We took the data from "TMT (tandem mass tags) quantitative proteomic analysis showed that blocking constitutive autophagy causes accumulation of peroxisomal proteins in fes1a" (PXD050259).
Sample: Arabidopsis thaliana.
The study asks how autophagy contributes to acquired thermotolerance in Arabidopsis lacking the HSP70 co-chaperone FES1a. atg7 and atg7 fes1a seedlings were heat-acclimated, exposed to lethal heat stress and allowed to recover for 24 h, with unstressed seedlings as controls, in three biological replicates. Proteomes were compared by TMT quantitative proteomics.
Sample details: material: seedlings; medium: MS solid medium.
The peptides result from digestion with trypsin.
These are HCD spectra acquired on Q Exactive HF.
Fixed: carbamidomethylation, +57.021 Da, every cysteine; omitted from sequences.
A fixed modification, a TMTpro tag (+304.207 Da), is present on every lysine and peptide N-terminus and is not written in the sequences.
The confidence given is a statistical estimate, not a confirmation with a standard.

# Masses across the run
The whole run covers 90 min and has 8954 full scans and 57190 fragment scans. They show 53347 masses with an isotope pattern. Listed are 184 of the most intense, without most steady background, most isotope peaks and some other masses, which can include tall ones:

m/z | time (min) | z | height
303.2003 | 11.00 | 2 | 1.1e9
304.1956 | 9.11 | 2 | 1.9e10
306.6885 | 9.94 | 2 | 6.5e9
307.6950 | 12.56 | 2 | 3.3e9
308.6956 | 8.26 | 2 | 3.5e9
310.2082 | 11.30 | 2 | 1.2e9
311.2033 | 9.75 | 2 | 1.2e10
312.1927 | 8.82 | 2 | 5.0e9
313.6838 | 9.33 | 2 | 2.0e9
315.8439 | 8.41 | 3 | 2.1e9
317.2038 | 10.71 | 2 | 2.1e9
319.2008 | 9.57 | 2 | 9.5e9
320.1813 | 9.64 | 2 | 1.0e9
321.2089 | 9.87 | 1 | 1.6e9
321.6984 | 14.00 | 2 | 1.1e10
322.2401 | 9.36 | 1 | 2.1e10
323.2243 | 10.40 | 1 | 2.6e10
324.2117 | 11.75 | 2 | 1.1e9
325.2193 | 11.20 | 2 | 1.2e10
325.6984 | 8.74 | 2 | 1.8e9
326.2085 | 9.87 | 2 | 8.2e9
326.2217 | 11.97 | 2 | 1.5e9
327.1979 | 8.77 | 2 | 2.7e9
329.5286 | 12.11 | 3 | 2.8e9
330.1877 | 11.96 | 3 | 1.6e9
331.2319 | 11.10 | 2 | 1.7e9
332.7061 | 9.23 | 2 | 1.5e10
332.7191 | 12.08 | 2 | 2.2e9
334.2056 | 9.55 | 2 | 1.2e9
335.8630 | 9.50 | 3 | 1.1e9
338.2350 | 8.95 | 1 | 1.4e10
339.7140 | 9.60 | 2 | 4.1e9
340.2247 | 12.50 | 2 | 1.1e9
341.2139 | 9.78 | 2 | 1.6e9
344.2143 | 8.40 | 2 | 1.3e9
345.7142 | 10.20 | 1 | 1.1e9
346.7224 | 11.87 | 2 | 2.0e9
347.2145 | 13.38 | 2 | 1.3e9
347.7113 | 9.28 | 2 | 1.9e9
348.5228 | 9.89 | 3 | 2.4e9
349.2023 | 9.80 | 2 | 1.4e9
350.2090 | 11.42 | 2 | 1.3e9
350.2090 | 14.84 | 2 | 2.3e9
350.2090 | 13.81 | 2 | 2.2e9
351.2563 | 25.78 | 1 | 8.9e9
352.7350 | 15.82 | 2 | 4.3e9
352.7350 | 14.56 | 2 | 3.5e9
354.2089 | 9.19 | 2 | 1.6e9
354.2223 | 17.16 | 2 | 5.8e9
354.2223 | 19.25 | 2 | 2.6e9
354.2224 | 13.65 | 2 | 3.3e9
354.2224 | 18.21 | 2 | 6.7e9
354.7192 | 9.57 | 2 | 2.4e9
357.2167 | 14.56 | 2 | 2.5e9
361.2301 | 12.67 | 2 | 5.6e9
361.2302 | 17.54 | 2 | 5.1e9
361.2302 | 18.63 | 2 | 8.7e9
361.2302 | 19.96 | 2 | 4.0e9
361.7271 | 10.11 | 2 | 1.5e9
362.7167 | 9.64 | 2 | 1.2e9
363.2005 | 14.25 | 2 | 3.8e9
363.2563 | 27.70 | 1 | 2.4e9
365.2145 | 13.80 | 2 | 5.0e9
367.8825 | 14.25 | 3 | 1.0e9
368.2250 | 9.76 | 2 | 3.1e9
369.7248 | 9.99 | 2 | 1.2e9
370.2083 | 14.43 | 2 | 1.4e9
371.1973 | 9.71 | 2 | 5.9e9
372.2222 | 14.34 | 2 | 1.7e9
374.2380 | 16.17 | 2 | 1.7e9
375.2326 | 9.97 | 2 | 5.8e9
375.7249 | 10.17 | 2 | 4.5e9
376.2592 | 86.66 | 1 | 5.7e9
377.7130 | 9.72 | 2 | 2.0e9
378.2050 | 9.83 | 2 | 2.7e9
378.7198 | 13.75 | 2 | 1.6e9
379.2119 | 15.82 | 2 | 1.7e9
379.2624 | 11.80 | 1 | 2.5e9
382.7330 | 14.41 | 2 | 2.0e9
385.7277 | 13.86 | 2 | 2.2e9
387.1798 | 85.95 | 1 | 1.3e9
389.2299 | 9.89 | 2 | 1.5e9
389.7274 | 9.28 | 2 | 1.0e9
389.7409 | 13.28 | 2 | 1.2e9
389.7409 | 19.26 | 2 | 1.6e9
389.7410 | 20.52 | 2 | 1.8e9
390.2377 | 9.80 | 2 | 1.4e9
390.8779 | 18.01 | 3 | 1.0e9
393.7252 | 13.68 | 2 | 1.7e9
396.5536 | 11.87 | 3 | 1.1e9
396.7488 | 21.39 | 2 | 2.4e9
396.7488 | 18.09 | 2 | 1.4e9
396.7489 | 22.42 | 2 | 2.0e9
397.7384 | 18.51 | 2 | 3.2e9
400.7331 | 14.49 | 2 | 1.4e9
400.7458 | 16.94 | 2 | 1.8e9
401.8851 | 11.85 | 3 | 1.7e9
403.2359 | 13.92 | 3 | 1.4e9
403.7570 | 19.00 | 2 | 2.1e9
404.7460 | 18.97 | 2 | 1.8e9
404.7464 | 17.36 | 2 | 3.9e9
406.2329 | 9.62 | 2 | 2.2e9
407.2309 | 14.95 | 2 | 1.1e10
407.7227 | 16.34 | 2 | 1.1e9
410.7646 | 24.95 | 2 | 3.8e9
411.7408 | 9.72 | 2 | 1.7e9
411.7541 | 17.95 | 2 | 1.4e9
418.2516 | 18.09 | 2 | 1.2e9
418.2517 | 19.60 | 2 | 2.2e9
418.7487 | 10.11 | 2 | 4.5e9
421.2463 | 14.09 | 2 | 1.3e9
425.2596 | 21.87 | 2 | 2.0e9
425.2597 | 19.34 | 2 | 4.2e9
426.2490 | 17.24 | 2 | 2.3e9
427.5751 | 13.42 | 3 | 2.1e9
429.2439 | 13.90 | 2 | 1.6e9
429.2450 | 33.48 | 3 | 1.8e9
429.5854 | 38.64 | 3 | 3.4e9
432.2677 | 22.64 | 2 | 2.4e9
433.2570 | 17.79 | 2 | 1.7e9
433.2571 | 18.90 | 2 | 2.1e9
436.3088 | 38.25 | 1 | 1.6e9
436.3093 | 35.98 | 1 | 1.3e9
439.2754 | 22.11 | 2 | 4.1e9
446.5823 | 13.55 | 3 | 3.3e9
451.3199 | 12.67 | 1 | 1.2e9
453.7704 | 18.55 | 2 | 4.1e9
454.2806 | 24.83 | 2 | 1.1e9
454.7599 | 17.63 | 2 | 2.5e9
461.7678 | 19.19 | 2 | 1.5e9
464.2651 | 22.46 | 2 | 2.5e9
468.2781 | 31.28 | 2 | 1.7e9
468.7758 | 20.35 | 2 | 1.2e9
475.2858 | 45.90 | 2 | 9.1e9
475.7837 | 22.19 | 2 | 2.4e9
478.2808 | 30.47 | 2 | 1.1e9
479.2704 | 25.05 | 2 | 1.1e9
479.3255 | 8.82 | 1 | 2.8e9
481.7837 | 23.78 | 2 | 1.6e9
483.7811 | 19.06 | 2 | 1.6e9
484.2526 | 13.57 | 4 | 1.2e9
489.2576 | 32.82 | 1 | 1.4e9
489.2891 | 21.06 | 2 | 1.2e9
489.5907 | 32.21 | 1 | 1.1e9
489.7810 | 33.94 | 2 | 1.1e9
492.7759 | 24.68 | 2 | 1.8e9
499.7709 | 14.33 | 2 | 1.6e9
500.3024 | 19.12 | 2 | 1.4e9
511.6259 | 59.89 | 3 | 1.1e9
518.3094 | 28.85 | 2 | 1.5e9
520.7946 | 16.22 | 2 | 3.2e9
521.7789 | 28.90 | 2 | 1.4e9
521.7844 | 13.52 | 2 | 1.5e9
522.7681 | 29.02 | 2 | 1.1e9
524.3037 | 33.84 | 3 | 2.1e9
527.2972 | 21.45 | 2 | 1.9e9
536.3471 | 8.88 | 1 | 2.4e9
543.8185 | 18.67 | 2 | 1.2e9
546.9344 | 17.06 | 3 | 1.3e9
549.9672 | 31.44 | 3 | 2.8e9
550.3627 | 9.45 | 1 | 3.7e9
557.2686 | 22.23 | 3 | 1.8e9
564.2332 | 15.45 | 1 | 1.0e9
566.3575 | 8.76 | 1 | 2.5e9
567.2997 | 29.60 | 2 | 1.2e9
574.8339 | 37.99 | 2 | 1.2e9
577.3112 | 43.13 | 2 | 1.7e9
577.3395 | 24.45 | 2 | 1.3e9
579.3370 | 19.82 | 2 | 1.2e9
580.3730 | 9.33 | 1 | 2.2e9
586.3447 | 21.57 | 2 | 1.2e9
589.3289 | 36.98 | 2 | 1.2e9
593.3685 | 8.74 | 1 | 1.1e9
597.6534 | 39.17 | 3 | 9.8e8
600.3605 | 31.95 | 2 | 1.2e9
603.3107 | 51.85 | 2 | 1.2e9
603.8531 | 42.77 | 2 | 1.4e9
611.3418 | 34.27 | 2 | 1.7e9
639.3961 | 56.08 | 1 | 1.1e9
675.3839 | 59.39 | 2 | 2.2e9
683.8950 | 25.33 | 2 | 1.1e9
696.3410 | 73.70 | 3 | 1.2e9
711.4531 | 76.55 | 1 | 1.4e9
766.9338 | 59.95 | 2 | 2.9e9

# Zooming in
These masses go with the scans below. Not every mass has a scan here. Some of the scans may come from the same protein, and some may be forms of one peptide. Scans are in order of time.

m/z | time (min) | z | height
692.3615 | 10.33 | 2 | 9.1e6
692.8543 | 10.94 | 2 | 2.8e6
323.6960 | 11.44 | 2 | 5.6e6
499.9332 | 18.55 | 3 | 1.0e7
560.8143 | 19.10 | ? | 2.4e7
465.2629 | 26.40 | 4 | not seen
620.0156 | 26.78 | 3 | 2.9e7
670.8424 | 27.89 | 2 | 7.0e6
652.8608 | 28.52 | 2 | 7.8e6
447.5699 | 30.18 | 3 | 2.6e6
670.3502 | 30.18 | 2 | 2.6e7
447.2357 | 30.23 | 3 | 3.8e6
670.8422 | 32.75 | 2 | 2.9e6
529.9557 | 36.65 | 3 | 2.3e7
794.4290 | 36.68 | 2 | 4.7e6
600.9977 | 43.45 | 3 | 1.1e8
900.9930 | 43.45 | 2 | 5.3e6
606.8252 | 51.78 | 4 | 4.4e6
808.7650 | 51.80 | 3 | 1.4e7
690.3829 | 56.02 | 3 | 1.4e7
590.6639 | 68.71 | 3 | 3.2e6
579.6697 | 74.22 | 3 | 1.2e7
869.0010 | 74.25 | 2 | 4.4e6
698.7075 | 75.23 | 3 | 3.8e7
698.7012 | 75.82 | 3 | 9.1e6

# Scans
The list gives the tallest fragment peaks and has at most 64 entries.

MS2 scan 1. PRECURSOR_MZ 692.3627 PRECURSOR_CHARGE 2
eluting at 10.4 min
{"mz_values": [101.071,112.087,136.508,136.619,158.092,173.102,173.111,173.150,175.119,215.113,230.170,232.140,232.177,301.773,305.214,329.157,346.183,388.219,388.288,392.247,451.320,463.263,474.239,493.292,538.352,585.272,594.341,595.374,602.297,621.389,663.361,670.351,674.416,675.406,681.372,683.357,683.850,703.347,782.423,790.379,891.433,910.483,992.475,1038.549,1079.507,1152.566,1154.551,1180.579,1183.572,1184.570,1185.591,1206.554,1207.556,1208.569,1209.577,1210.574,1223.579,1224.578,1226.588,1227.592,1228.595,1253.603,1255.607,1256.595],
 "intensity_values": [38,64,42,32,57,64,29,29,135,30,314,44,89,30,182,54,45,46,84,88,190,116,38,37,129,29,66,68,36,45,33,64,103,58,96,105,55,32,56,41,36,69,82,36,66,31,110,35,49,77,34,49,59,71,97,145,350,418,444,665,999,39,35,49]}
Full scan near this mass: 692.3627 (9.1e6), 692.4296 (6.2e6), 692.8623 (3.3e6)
Rank 1: STTSTQQNGR (confidence 99%)
Annotated peaks: imm Q at 101.071, imm R-NH3 at 112.087, y1-NH3 at 158.092, y1 at 175.119, y2-NH3 at 215.113, y2 at 232.140, whole tag at 305.214, y3-NH3 at 329.157, y3 at 346.183, b1 at 392.247, y4 at 474.239, b2 at 493.292, y5-NH3 at 585.272, b3 at 594.341, y5 at 602.297, b4-H2O at 663.361, b4 at 681.372, precursor-H2O++ at 683.357, precursor-NH3++ at 683.850, y6 at 703.347, b5 at 782.423, y7 at 790.379, y8 at 891.433, b6 at 910.483, y9 at 992.475, b7 at 1038.549, b8 at 1152.566

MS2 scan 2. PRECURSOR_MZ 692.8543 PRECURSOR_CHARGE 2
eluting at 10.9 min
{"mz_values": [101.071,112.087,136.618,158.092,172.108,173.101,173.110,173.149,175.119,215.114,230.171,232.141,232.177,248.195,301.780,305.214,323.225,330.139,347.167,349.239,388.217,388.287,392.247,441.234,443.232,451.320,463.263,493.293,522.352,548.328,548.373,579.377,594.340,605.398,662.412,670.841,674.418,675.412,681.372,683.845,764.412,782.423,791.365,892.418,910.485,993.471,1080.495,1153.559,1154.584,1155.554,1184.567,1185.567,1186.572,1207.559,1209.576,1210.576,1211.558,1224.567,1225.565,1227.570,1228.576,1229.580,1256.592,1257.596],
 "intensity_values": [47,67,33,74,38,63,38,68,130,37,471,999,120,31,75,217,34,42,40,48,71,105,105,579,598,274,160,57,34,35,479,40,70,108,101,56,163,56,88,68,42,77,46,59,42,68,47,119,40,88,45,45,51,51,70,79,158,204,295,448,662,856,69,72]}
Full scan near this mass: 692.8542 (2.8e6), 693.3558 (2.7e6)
Compared with scan 1, the neutral mass is about 0.98 Da heavier. Recurring here: scan 1's b1, b2, b3, b4, b5, b6, y1 and y2. Moved by the same mass: that scan's b8 to 1153.559, y3 to 347.167, y7 to 791.365, y8 to 892.418, y9 to 993.471.
Rank 1: STTSTQQN(+0.98)GR (confidence 99%)
Annotated peaks: imm Q at 101.071, imm R-NH3 at 112.087, y1-NH3 at 158.092, y1 at 175.119, y2-NH3 at 215.114, y2 at 232.141, whole tag at 305.214, y3-NH3 at 330.139, y3 at 347.167, b1 at 392.247, b2 at 493.293, b3 at 594.340, b4 at 681.372, precursor-H2O++ at 683.845, b5-H2O at 764.412, b5 at 782.423, y7 at 791.365, y8 at 892.418, b6 at 910.485, y9 at 993.471, b8 at 1153.559, b9 at 1210.576

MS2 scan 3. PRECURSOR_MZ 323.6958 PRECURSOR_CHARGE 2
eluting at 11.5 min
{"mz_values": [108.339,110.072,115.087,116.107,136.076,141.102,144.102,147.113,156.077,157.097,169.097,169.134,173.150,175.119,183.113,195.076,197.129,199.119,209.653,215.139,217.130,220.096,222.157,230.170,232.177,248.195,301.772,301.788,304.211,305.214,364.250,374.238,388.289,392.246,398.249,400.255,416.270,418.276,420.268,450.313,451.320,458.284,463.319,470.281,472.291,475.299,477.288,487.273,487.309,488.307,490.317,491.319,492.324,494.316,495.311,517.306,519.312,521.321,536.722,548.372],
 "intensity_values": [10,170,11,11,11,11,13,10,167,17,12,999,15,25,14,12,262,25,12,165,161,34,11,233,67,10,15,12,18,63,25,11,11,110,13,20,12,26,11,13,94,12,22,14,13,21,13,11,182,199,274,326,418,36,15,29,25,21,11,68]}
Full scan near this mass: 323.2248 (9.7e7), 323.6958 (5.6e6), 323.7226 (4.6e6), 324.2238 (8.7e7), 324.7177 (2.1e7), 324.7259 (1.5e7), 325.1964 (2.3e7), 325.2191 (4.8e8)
Rank 1: none found

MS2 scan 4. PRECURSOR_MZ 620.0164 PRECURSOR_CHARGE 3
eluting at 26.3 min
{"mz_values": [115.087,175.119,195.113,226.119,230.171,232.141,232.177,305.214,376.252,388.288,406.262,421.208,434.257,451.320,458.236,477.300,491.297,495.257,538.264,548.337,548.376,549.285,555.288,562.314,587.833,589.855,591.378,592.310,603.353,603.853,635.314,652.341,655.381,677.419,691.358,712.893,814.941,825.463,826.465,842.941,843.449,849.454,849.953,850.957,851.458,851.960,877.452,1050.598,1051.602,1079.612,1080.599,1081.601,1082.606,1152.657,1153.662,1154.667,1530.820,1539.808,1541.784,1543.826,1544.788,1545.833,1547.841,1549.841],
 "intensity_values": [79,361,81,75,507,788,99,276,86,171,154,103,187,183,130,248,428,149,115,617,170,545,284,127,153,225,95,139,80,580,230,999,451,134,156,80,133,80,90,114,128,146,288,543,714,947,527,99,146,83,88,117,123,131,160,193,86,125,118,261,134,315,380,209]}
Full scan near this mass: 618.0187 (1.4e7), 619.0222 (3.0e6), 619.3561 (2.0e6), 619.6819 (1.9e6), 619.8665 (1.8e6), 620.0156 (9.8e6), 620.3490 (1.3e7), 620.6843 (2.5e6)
Rank 1: EDKPQPPPEGR (confidence 99%)
Annotated peaks: y1 at 175.119, y2 at 232.141, whole tag at 305.214, a1 at 406.262, int. PPPE at 421.208, b1 at 434.257, y4 at 458.236, b3++ at 491.297, y5-NH3 at 538.264, b2 at 549.285, y5 at 555.288, b5++ at 603.853, y6-NH3 at 635.314, y6 at 652.341, y9++ at 655.381, y10++ at 712.893, y8 at 877.452

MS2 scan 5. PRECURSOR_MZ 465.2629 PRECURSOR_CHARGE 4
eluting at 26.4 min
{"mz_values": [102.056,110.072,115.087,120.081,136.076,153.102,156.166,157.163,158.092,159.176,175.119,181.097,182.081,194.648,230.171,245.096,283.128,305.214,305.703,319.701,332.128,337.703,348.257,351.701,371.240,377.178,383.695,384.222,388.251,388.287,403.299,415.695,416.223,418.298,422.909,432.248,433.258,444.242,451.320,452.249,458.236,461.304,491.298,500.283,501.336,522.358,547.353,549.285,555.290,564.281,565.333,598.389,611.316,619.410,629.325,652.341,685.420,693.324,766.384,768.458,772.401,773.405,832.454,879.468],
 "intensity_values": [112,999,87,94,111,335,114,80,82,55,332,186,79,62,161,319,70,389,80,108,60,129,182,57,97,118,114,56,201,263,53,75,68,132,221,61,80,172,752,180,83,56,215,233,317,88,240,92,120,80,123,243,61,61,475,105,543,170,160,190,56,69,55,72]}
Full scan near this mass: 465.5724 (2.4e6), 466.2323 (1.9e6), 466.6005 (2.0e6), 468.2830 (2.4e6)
The same neutral mass as scan 4, in a different charge state and at about the same time. Recurring here: scan 4's b2, b3++, y1, y4, y5 and y6.
Rank 1: EDKPQPPPEGR (confidence 90%)
Annotated peaks: imm E at 102.056, y1-NH3 at 158.092, y1 at 175.119, y3++ at 181.097, whole tag at 305.214, y4 at 458.236, b3++ at 491.298, b2 at 549.285, y5 at 555.290, y6 at 652.341

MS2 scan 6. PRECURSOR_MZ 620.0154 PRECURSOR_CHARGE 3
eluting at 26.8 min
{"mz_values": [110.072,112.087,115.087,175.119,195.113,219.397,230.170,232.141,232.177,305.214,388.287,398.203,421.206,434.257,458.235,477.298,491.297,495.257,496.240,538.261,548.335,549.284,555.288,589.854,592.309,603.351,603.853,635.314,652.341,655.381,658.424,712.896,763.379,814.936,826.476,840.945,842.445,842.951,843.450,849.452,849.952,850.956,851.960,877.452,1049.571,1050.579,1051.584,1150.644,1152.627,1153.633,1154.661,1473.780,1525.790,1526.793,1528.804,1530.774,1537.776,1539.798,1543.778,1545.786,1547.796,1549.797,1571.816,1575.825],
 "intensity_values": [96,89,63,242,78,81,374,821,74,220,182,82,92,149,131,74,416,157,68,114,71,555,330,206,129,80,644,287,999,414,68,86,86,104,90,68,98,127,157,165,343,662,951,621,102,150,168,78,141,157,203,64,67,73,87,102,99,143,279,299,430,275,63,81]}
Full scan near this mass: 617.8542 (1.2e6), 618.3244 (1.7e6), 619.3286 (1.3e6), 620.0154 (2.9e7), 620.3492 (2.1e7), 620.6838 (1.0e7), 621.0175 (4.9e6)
The same neutral mass as scan 5, in a different charge state and at about the same time. The peaks in common include scan 5's b2, b3++, y1, y4, y5 and y6.
Rank 1: EDKPQPPPEGR (confidence 99%)
Annotated peaks: imm R-NH3 at 112.087, y1 at 175.119, int. PP at 195.113, y2 at 232.141, whole tag at 305.214, int. PPPE at 421.206, b1 at 434.257, y4 at 458.235, b3++ at 491.297, y5-NH3 at 538.261, int. DK at 548.335, b2 at 549.284, y5 at 555.288, b5++ at 603.853, y6-NH3 at 635.314, y6 at 652.341, y9++ at 655.381, int. KPQ at 658.424, y10++ at 712.896, y7-NH3 at 763.379, y8 at 877.452

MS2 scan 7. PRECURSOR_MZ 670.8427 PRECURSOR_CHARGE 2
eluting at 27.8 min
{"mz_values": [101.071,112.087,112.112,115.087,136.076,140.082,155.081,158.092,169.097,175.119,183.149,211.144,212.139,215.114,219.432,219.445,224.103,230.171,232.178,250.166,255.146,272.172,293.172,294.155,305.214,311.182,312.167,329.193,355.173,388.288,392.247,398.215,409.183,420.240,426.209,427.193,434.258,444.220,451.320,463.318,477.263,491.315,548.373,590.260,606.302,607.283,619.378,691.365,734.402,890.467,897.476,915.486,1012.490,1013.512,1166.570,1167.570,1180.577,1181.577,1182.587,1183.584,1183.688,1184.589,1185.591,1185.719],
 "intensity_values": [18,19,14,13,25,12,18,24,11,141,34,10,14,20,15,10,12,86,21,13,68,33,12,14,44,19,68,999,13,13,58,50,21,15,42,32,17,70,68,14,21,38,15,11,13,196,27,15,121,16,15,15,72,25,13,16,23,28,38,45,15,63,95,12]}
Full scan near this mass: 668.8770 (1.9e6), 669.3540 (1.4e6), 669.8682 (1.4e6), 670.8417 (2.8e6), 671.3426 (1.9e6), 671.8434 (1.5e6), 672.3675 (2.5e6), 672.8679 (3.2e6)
Rank 1: SVQDYN(+0.98)GPR (confidence 99%)
Annotated peaks: imm Q at 101.071, imm R-NH3 at 112.087, imm Y at 136.076, int. GP at 155.081, y1-NH3 at 158.092, y1 at 175.119, y2-NH3 at 255.146, y2 at 272.172, whole tag at 305.214, y3-H2O at 311.182, y3-NH3 at 312.167, y3 at 329.193, b1 at 392.247, y4-H2O at 426.209, y4-NH3 at 427.193, y4 at 444.220, a2 at 463.318, b2 at 491.315, y5-NH3 at 590.260, y5 at 607.283, b3 at 619.378, b4 at 734.402, b6 at 1012.490, b8 at 1166.570, b8 13C at 1167.570

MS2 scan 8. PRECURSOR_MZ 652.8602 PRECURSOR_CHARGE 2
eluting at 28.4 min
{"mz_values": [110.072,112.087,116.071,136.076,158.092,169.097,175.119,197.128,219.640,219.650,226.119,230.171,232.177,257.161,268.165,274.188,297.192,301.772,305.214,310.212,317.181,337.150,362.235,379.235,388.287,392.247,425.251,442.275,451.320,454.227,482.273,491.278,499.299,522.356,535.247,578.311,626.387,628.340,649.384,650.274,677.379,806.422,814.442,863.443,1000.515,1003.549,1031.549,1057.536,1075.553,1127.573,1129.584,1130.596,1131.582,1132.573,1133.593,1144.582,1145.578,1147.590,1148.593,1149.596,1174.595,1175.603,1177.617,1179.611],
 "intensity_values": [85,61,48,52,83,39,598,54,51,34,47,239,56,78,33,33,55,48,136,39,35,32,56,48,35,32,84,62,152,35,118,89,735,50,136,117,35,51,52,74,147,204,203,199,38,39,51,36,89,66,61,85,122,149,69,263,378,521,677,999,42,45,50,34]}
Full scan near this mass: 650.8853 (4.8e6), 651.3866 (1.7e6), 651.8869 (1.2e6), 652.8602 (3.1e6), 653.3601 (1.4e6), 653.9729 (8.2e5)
Rank 1: GESVEGPAVR (confidence 99%)
Annotated peaks: imm R-NH3 at 112.087, y1-NH3 at 158.092, y1 at 175.119, int. GPA at 226.119, y2-NH3 at 257.161, int. PAV at 268.165, y2 at 274.188, whole tag at 305.214, b1 at 362.235, y4-NH3 at 425.251, y4 at 442.275, y5-NH3 at 482.273, b2 at 491.278, y5 at 499.299, b3 at 578.311, y6 at 628.340, a4 at 649.384, b4 at 677.379, b5 at 806.422, y8 at 814.442, b6 at 863.443, b9 at 1130.596

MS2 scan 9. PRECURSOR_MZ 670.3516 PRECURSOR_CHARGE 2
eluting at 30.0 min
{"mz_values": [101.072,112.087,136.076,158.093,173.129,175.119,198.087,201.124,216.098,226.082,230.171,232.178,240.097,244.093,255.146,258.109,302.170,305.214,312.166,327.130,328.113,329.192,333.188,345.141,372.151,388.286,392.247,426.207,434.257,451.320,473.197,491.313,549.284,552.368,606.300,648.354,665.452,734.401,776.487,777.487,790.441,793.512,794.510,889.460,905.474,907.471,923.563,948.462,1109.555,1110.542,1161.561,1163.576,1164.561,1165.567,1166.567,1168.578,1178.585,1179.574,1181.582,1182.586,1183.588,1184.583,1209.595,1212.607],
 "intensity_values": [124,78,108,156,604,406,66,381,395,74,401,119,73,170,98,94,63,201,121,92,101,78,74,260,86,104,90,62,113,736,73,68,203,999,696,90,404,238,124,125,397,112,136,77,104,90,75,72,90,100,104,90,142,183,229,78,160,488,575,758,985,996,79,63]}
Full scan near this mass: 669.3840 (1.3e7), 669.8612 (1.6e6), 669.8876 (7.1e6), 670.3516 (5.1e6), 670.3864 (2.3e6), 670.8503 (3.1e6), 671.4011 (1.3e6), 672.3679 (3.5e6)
Relative to scan 7, this peptide measures about 0.98 Da lighter. The peaks in common include that scan's b1, b2, b4, y1 and y3. Shifted by that mass: scan 7's b8 to 1165.567, y5 to 606.300.
Rank 1: SVQDYNGPR (confidence 99%)
Annotated peaks: imm Q at 101.072, imm R-NH3 at 112.087, imm Y at 136.076, y1-NH3 at 158.093, y1 at 175.119, y2-NH3 at 255.146, whole tag at 305.214, y3-NH3 at 312.166, y3 at 329.192, b1 at 392.247, y4-NH3 at 426.207, b2 at 491.313, y5 at 606.300, b4 at 734.401, y8 at 948.462, b8 at 1165.567, b8 13C at 1166.567

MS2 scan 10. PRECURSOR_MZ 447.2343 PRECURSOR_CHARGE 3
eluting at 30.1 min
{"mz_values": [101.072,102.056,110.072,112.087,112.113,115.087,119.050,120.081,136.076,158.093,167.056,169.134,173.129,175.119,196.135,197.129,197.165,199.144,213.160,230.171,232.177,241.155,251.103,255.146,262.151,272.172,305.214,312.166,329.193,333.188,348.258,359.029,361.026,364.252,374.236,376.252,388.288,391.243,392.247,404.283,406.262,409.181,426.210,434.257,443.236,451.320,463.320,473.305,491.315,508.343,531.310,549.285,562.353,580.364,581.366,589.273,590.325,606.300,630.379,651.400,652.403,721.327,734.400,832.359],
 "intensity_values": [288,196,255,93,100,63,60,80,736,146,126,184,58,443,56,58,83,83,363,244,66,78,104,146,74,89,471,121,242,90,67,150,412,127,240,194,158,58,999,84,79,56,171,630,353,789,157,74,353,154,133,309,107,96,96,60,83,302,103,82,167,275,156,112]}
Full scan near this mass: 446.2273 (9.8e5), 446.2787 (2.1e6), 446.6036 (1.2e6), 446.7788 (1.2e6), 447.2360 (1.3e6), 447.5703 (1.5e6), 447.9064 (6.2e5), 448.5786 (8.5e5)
Same neutral mass as scan 9, at another charge and at about the same time. Shared peaks include scan 9's b1, b2, b4, y1, y3 and y5.
Rank 1: SVQDYNGPR (confidence 99%)
Annotated peaks: imm Q at 101.072, imm R-NH3 at 112.087, imm Y at 136.076, y1-NH3 at 158.093, y1 at 175.119, y2-NH3 at 255.146, y2 at 272.172, whole tag at 305.214, y3-NH3 at 312.166, y3 at 329.193, a1 at 364.252, b1 at 392.247, y4-NH3 at 426.210, y4 at 443.236, a2 at 463.320, b2-H2O at 473.305, b2 at 491.315, y5-NH3 at 589.273, y5 at 606.300, y6 at 721.327, b4 at 734.400, y7-NH3 at 832.359

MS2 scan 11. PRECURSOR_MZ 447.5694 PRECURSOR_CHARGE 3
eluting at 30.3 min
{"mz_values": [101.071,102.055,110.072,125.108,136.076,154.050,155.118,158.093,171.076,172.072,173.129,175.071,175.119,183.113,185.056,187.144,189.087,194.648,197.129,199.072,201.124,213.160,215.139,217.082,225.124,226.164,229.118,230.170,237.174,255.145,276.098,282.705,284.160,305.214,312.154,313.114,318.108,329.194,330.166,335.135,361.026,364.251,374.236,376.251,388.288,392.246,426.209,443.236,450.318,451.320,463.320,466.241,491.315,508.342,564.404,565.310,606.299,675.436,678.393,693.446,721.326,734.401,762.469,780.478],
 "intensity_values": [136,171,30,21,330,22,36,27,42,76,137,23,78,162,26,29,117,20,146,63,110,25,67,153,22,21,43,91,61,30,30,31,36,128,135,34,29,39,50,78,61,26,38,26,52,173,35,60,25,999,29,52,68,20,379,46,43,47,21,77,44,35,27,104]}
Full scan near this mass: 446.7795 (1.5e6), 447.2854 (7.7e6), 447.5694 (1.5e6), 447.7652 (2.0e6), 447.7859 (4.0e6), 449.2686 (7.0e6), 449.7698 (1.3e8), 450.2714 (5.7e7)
Rank 1: SVQDYNGPR selected as M+1 (confidence 98%)
Annotated peaks: imm Q at 101.071, imm Y at 136.076, y1-NH3 at 158.093, y1 at 175.119, y2-NH3 at 255.145, whole tag at 305.214, y3 at 329.194, a1 at 364.251, b1 at 392.246, y4-NH3 at 426.209, y4 at 443.236, a2 at 463.320, b2 at 491.315, y5 at 606.299, y6 at 721.326, b4 at 734.401

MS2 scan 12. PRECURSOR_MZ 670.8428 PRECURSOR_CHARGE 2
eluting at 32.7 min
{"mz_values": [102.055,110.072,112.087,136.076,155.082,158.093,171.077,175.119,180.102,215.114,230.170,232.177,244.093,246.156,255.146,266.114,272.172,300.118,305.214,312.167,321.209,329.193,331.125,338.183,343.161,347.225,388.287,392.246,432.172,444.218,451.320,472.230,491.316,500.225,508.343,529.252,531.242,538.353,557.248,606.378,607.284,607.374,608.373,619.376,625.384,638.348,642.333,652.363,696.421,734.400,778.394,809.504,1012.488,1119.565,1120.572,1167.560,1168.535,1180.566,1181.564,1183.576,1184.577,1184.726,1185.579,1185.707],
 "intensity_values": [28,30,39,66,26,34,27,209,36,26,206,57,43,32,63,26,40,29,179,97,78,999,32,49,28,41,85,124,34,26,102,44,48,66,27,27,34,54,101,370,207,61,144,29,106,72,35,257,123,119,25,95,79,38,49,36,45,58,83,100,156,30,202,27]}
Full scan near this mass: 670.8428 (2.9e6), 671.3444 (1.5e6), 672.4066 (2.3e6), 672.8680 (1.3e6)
Same precursor as scan 7, but 5 min later. Recurring here: that scan's b3, b4, b6, y1, y2, y3, y4 and y5.
Rank 1: SVQDYN(+0.98)GPR (confidence 99%)
Annotated peaks: imm R-NH3 at 112.087, imm Y at 136.076, y1-NH3 at 158.093, y1 at 175.119, y2-NH3 at 255.146, y2 at 272.172, whole tag at 305.214, y3-NH3 at 312.167, y3 at 329.193, int. VQD at 343.161, b1 at 392.246, y4 at 444.218, b2 at 491.316, y5 at 607.284, b3 at 619.376, b4 at 734.400, b6 at 1012.488

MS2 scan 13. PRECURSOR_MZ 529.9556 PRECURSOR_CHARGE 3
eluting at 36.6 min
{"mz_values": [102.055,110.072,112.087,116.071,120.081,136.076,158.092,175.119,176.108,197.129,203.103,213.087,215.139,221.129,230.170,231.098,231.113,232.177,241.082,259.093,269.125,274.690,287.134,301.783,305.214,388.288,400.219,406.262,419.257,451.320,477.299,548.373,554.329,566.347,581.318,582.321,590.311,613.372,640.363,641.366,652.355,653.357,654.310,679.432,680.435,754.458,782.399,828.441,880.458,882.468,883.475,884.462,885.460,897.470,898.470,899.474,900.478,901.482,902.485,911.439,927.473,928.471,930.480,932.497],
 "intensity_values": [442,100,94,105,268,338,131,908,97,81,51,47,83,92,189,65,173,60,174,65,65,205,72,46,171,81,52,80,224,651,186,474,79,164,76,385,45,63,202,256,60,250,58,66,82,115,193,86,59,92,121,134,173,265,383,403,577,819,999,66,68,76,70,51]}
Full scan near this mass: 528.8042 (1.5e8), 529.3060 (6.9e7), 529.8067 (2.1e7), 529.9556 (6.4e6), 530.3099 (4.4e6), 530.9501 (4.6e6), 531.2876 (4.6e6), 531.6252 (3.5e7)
Rank 1: NYAEEEPK (confidence 99%)
Annotated peaks: imm E at 102.055, imm Y at 136.076, y2++ at 274.690, whole tag at 305.214, b1 at 419.257, y1 at 451.320, y2 at 548.373, a2 at 554.329, b2 at 582.321, b3 at 653.357, b4 at 782.399, b5 at 911.439

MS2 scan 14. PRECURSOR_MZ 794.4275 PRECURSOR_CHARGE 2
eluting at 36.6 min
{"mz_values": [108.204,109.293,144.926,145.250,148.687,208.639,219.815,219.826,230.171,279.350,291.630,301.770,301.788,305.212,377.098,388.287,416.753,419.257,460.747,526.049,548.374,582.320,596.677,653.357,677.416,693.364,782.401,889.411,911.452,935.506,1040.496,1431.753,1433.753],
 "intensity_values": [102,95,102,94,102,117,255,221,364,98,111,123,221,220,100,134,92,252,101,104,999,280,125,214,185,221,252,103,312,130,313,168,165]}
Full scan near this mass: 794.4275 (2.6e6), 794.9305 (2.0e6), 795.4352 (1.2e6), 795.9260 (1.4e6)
The same neutral mass as scan 13, at another charge and at about the same time. Recurring here: that scan's b1, b2, b3, b4, b5 and y2.
Rank 1: NYAEEEPK (confidence 99%)
Annotated peaks: whole tag at 305.212, b1 at 419.257, y2 at 548.374, b2 at 582.320, b3 at 653.357, y3 at 677.416, b4 at 782.401, b5 at 911.452, y5 at 935.506, b6 at 1040.496

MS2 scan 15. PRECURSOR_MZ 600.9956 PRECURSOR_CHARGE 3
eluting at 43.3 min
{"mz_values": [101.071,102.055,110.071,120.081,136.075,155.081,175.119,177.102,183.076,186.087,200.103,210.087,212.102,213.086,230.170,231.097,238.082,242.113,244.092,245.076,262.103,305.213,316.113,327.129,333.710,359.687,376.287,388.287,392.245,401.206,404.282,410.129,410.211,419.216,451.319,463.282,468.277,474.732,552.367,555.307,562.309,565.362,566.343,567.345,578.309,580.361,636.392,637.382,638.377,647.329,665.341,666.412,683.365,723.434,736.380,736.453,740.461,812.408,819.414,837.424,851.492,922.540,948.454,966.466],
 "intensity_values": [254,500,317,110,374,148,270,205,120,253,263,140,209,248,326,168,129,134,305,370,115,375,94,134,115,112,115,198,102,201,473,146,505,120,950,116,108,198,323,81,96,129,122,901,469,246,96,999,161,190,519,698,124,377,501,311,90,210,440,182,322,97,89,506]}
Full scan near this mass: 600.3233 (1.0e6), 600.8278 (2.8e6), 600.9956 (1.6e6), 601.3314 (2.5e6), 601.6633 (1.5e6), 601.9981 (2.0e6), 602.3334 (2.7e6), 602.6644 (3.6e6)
Rank 1: SADSATEVVGEK (confidence 90%)
Annotated peaks: imm E at 102.055, whole tag at 305.213, b1 at 392.245, y1 at 451.319, b2 at 463.282, b3 at 578.309, y2 at 580.361, y3 at 637.382, b4-H2O at 647.329, b4 at 665.341, b5 at 736.380, y4 at 736.453, b6-H2O at 819.414, b6 at 837.424, b7-H2O at 948.454, b7 at 966.466

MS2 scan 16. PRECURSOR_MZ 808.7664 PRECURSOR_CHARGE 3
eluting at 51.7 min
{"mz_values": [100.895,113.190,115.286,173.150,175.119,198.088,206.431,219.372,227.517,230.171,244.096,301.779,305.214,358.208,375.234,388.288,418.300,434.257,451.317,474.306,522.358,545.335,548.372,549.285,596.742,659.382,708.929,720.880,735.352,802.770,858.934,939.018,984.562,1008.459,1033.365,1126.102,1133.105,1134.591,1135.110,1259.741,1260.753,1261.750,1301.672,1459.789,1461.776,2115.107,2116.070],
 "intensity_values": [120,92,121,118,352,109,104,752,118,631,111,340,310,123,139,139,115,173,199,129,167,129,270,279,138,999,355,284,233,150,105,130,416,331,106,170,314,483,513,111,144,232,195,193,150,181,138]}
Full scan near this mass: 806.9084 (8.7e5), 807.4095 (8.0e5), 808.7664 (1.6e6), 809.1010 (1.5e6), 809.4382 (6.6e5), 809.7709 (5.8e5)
Rank 1: EDGEASDKPLDNAVLSR (confidence 99%)
Annotated peaks: y1 at 175.119, whole tag at 305.214, y3-NH3 at 358.208, y3 at 375.234, b1 at 434.257, y4 at 474.306, y5 at 545.335, b2 at 549.285, y6 at 659.382, y10++ at 708.929, b8++ at 720.880, b4 at 735.352, precursor-H2O+++ at 802.770, y9 at 984.562, b7 at 1008.459

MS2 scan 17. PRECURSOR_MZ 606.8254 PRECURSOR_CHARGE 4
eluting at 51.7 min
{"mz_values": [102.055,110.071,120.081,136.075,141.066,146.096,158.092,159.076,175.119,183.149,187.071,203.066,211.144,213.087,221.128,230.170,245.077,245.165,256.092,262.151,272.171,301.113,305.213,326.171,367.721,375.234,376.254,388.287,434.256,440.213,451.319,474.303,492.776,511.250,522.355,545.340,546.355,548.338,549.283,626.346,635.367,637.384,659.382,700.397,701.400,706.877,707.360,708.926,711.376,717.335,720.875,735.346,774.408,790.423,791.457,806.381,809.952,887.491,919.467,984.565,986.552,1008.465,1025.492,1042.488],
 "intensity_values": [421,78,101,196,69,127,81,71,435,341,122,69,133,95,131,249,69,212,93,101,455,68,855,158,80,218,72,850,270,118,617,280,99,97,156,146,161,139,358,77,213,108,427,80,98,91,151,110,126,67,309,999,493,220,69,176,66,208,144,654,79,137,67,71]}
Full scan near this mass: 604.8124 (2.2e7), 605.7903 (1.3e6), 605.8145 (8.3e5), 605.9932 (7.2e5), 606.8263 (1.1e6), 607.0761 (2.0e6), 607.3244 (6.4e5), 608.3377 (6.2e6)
Same neutral mass as scan 16, in a different charge state and at about the same time. Shared peaks include scan 16's b4, b8++, y1, y3, y4, y5, y6 and y10++.
Rank 1: EDGEASDKPLDNAVLSR (confidence 99%)
Annotated peaks: imm E at 102.055, int. AS-H2O at 141.066, y1-NH3 at 158.092, int. AS at 159.076, y1 at 175.119, int. PL-CO at 183.149, int. GE at 187.071, int. SD at 203.066, int. PL at 211.144, y2 at 262.151, int. DNA at 301.113, whole tag at 305.213, int. PLD at 326.171, y3 at 375.234, b1 at 434.256, int. PLDN at 440.213, y4 at 474.303, y9++ at 492.776, int. PLDNA at 511.250, y5 at 545.340, int. DK at 548.338, b2 at 549.283, int. SDK at 635.367, y6 at 659.382, y10++ at 708.926, b4-H2O at 717.335, b8++ at 720.875, b4 at 735.346, y7 at 774.408, b5 at 806.381, y12++ at 809.952, y8 at 887.491

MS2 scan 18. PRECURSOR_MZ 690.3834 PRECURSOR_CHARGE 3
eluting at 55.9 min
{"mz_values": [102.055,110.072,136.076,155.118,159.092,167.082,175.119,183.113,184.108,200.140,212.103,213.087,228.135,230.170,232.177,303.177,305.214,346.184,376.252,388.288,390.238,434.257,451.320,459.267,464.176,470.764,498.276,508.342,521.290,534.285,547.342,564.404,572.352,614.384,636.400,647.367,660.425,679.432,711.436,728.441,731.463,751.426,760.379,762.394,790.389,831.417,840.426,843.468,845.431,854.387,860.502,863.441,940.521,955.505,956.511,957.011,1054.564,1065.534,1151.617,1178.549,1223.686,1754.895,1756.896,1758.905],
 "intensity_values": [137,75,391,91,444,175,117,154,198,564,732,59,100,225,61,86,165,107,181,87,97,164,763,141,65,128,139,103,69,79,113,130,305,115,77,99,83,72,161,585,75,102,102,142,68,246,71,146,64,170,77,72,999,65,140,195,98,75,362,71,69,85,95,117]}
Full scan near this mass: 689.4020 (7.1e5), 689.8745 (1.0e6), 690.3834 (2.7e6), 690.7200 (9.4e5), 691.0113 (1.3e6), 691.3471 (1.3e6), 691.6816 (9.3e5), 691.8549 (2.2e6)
Rank 1: EIIAEVDTDRDGK (confidence 90%)
Annotated peaks: imm E at 102.055, whole tag at 305.214, y4++ at 390.238, b1 at 434.257, y1 at 451.320, y6++ at 498.276, y2 at 508.342, b2 at 547.342, b3 at 660.425, b4 at 731.463, b5 at 860.502

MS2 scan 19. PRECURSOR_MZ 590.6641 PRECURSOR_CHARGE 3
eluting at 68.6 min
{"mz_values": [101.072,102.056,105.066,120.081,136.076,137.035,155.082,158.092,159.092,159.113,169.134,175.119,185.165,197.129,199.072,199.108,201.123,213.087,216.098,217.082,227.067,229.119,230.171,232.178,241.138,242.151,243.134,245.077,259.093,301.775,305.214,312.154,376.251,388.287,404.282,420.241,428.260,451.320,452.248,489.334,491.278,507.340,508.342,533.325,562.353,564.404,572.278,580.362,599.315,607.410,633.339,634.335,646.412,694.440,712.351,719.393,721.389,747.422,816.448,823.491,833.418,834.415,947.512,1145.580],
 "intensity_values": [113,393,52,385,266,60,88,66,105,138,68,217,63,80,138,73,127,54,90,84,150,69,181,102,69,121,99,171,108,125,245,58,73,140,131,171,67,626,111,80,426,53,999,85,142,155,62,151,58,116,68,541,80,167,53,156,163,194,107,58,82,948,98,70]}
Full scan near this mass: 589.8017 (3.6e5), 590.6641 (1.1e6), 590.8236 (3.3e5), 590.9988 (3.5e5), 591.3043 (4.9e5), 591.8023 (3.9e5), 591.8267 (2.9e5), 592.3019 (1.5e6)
Rank 1: DAVEDLESVGK (confidence 99%)
Annotated peaks: imm E at 102.056, whole tag at 305.214, b1 at 420.241, y1 at 451.320, b2 at 491.278, y2 at 508.342, a3 at 562.353, y3 at 607.410, y4 at 694.440, b4 at 719.393, y5 at 823.491, b5 at 834.415, b6 at 947.512

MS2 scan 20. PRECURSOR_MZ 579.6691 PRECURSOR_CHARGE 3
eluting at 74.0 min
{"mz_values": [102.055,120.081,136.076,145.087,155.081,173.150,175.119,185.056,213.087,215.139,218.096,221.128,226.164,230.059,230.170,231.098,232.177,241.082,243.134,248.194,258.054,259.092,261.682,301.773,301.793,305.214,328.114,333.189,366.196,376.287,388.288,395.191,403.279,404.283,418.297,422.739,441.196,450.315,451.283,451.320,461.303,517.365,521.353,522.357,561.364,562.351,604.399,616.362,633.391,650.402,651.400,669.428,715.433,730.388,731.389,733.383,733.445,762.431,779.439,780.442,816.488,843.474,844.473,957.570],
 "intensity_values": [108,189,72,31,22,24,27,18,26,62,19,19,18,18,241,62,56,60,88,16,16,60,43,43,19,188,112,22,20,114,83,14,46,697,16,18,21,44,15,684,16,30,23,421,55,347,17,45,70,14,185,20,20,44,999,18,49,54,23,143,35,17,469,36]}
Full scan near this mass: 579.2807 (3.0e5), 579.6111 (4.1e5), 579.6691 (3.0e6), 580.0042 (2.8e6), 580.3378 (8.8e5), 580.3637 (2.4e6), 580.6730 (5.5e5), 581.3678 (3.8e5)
Rank 1: VPDDLLEEAK (confidence 99%)
Annotated peaks: imm E at 102.055, int. PD at 213.087, int. LE-CO at 215.139, y1++ at 226.164, int. EE-CO at 231.098, int. EE-H2O at 241.082, int. LE at 243.134, int. EE at 259.092, y2++ at 261.682, whole tag at 305.214, int. PDD at 328.114, a1 at 376.287, b1 at 404.283, int. PDDL at 441.196, y1 at 451.320, y2 at 522.357, b3 at 616.362, y3-H2O at 633.391, y3 at 651.400, b4 at 731.389, y4-H2O at 762.431, y4 at 780.442, b5 at 844.473

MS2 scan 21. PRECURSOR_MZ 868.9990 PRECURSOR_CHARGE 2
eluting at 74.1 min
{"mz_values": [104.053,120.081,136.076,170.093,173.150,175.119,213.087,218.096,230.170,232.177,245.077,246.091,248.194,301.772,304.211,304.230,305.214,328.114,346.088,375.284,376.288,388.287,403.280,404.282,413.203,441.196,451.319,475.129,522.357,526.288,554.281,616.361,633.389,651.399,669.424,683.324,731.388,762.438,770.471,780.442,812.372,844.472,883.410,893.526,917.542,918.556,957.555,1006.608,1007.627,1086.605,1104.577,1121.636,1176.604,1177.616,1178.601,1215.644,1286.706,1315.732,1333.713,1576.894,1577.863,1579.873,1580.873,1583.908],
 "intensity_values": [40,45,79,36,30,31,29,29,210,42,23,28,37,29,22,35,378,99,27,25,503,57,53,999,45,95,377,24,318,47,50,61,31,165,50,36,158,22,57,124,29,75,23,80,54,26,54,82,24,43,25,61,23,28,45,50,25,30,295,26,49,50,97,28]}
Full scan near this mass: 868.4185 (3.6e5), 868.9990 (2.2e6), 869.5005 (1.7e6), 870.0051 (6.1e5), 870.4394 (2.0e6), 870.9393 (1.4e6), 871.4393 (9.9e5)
The same neutral mass as scan 20, in a different charge state and at about the same time. Shared peaks include scan 20's b1, b3, b4, b5, y1, y2, y3 and y4.
Rank 1: VPDDLLEEAK (confidence 99%)
Annotated peaks: int. PD at 213.087, whole tag at 305.214, int. PDD at 328.114, a1 at 376.288, b1 at 404.282, int. PDDL at 441.196, y1 at 451.319, y2 at 522.357, int. PDDLL at 554.281, b3 at 616.361, y3-H2O at 633.389, y3 at 651.399, int. PDDLLE at 683.324, b4 at 731.388, y4-H2O at 762.438, y4 at 780.442, b5 at 844.472, y5 at 893.526, b6 at 957.555, y6 at 1006.608, b7 at 1086.605, y7 at 1121.636, b8 at 1215.644, y9 at 1333.713

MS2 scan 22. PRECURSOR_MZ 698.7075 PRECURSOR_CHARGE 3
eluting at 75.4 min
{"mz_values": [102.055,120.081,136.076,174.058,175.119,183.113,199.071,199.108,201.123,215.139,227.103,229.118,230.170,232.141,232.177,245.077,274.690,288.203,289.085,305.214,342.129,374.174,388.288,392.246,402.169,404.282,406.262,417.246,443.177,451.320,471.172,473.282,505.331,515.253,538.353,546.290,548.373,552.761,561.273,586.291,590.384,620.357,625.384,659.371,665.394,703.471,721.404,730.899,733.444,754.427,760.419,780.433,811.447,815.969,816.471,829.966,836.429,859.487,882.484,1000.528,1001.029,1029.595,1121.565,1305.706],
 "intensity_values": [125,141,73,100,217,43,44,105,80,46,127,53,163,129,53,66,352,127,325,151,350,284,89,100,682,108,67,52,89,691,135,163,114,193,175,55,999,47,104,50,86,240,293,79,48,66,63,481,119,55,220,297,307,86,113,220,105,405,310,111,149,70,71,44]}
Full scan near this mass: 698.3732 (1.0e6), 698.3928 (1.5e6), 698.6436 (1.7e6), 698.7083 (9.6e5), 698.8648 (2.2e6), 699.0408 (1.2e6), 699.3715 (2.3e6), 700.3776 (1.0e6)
Rank 1: SLDTDNNGIVTLEELR selected as M+1 (confidence 98%)
Annotated peaks: imm E at 102.055, y1 at 175.119, y2 at 288.203, whole tag at 305.214, b1 at 392.246, y3 at 417.246, b2 at 505.331, y4 at 546.290, b3 at 620.357, y5 at 659.371, b4 at 721.404, y6 at 760.419, b5 at 836.429, y7 at 859.487, y9 at 1029.595

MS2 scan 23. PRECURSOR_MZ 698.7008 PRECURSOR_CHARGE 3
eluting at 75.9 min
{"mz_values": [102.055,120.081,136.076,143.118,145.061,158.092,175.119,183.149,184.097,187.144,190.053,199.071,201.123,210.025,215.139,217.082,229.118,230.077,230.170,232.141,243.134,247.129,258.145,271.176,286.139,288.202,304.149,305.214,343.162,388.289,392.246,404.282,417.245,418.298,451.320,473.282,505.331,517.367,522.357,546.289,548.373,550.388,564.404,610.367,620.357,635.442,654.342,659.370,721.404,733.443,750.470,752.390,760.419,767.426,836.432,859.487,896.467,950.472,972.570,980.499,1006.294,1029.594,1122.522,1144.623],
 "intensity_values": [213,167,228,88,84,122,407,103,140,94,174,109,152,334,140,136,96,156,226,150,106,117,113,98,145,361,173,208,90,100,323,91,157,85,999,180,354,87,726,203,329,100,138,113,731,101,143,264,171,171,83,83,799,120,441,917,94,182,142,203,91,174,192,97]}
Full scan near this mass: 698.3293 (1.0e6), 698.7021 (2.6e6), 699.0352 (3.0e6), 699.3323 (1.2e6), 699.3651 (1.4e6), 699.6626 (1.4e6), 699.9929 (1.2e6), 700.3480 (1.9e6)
Rank 1: SLDTDNN(+0.98)GIVTLEELR (confidence 90%)
Annotated peaks: imm E at 102.055, y1-NH3 at 158.092, y1 at 175.119, int. TL-CO at 187.144, int. DT-H2O at 199.071, int. VT at 201.123, int. TL at 215.139, int. DT at 217.082, int. LD at 229.118, int. DN at 230.077, int. LE at 243.134, y2-NH3 at 271.176, int. N(+0.98)GI at 286.139, y2 at 288.202, whole tag at 305.214, b1 at 392.246, y3 at 417.245, b2 at 505.331, y4 at 546.289, b3 at 620.357, y5 at 659.370, b4 at 721.404, y6 at 760.419, b5 at 836.432, y7 at 859.487, b6 at 950.472, y8 at 972.570, y9 at 1029.594, b8 at 1122.522, y10 at 1144.623

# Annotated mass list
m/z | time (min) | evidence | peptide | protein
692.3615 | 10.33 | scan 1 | STTSTQQNGR | CPK3
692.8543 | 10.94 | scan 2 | STTSTQQN(+0.98)GR | CPK3
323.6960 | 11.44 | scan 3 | unknown | -
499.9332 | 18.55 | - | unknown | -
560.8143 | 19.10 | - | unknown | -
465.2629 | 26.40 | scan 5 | EDKPQPPPEGR | APX1
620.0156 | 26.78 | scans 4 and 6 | EDKPQPPPEGR | APX1
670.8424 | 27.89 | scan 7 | SVQDYN(+0.98)GPR | PDIL1-2
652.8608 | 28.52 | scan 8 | GESVEGPAVR | PDIL1-2
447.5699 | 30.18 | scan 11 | SVQDYNGPR selected as M+1 | PDIL1-2
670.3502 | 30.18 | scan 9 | SVQDYNGPR | PDIL1-2
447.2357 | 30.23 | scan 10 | SVQDYNGPR | PDIL1-2
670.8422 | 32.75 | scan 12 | SVQDYN(+0.98)GPR | PDIL1-2
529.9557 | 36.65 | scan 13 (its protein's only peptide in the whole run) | NYAEEEPK | At2g39960 (rests on one peptide)
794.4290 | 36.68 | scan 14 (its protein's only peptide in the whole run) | NYAEEEPK | At2g39960 (rests on one peptide)
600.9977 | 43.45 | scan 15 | SADSATEVVGEK | PDIL1-2
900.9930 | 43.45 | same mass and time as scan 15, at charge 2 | SADSATEVVGEK | PDIL1-2
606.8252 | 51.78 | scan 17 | EDGEASDKPLDNAVLSR | CPK3
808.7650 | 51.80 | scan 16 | EDGEASDKPLDNAVLSR | CPK3
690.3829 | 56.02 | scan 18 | EIIAEVDTDRDGK | CPK3
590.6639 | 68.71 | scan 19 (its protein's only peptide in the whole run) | DAVEDLESVGK | DCD of Homo sapiens, a contaminant (rests on one peptide)
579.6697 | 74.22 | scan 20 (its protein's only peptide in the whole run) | VPDDLLEEAK | PAG1 (rests on one peptide)
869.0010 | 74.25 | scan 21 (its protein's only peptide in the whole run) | VPDDLLEEAK | PAG1 (rests on one peptide)
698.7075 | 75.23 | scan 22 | SLDTDNNGIVTLEELR selected as M+1 | CPK3
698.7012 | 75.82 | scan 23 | SLDTDNN(+0.98)GIVTLEELR | CPK3

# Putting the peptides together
- Scans 1, 2, 16, 17, 18, 22 and 23: 4 peptides of Calcium-dependent protein kinase 3 (CPK3, Q42479). These scans cover residues 56-65, 338-354, 390-405 and 493-505 of its 529 residues.
- Scans 7, 8, 9, 10, 11, 12 and 15: 3 peptides of Protein disulfide isomerase-like 1-2 (PDIL1-2, Q9SRG3). These scans cover residues 118-126, 148-159 and 203-212 of its 508 residues.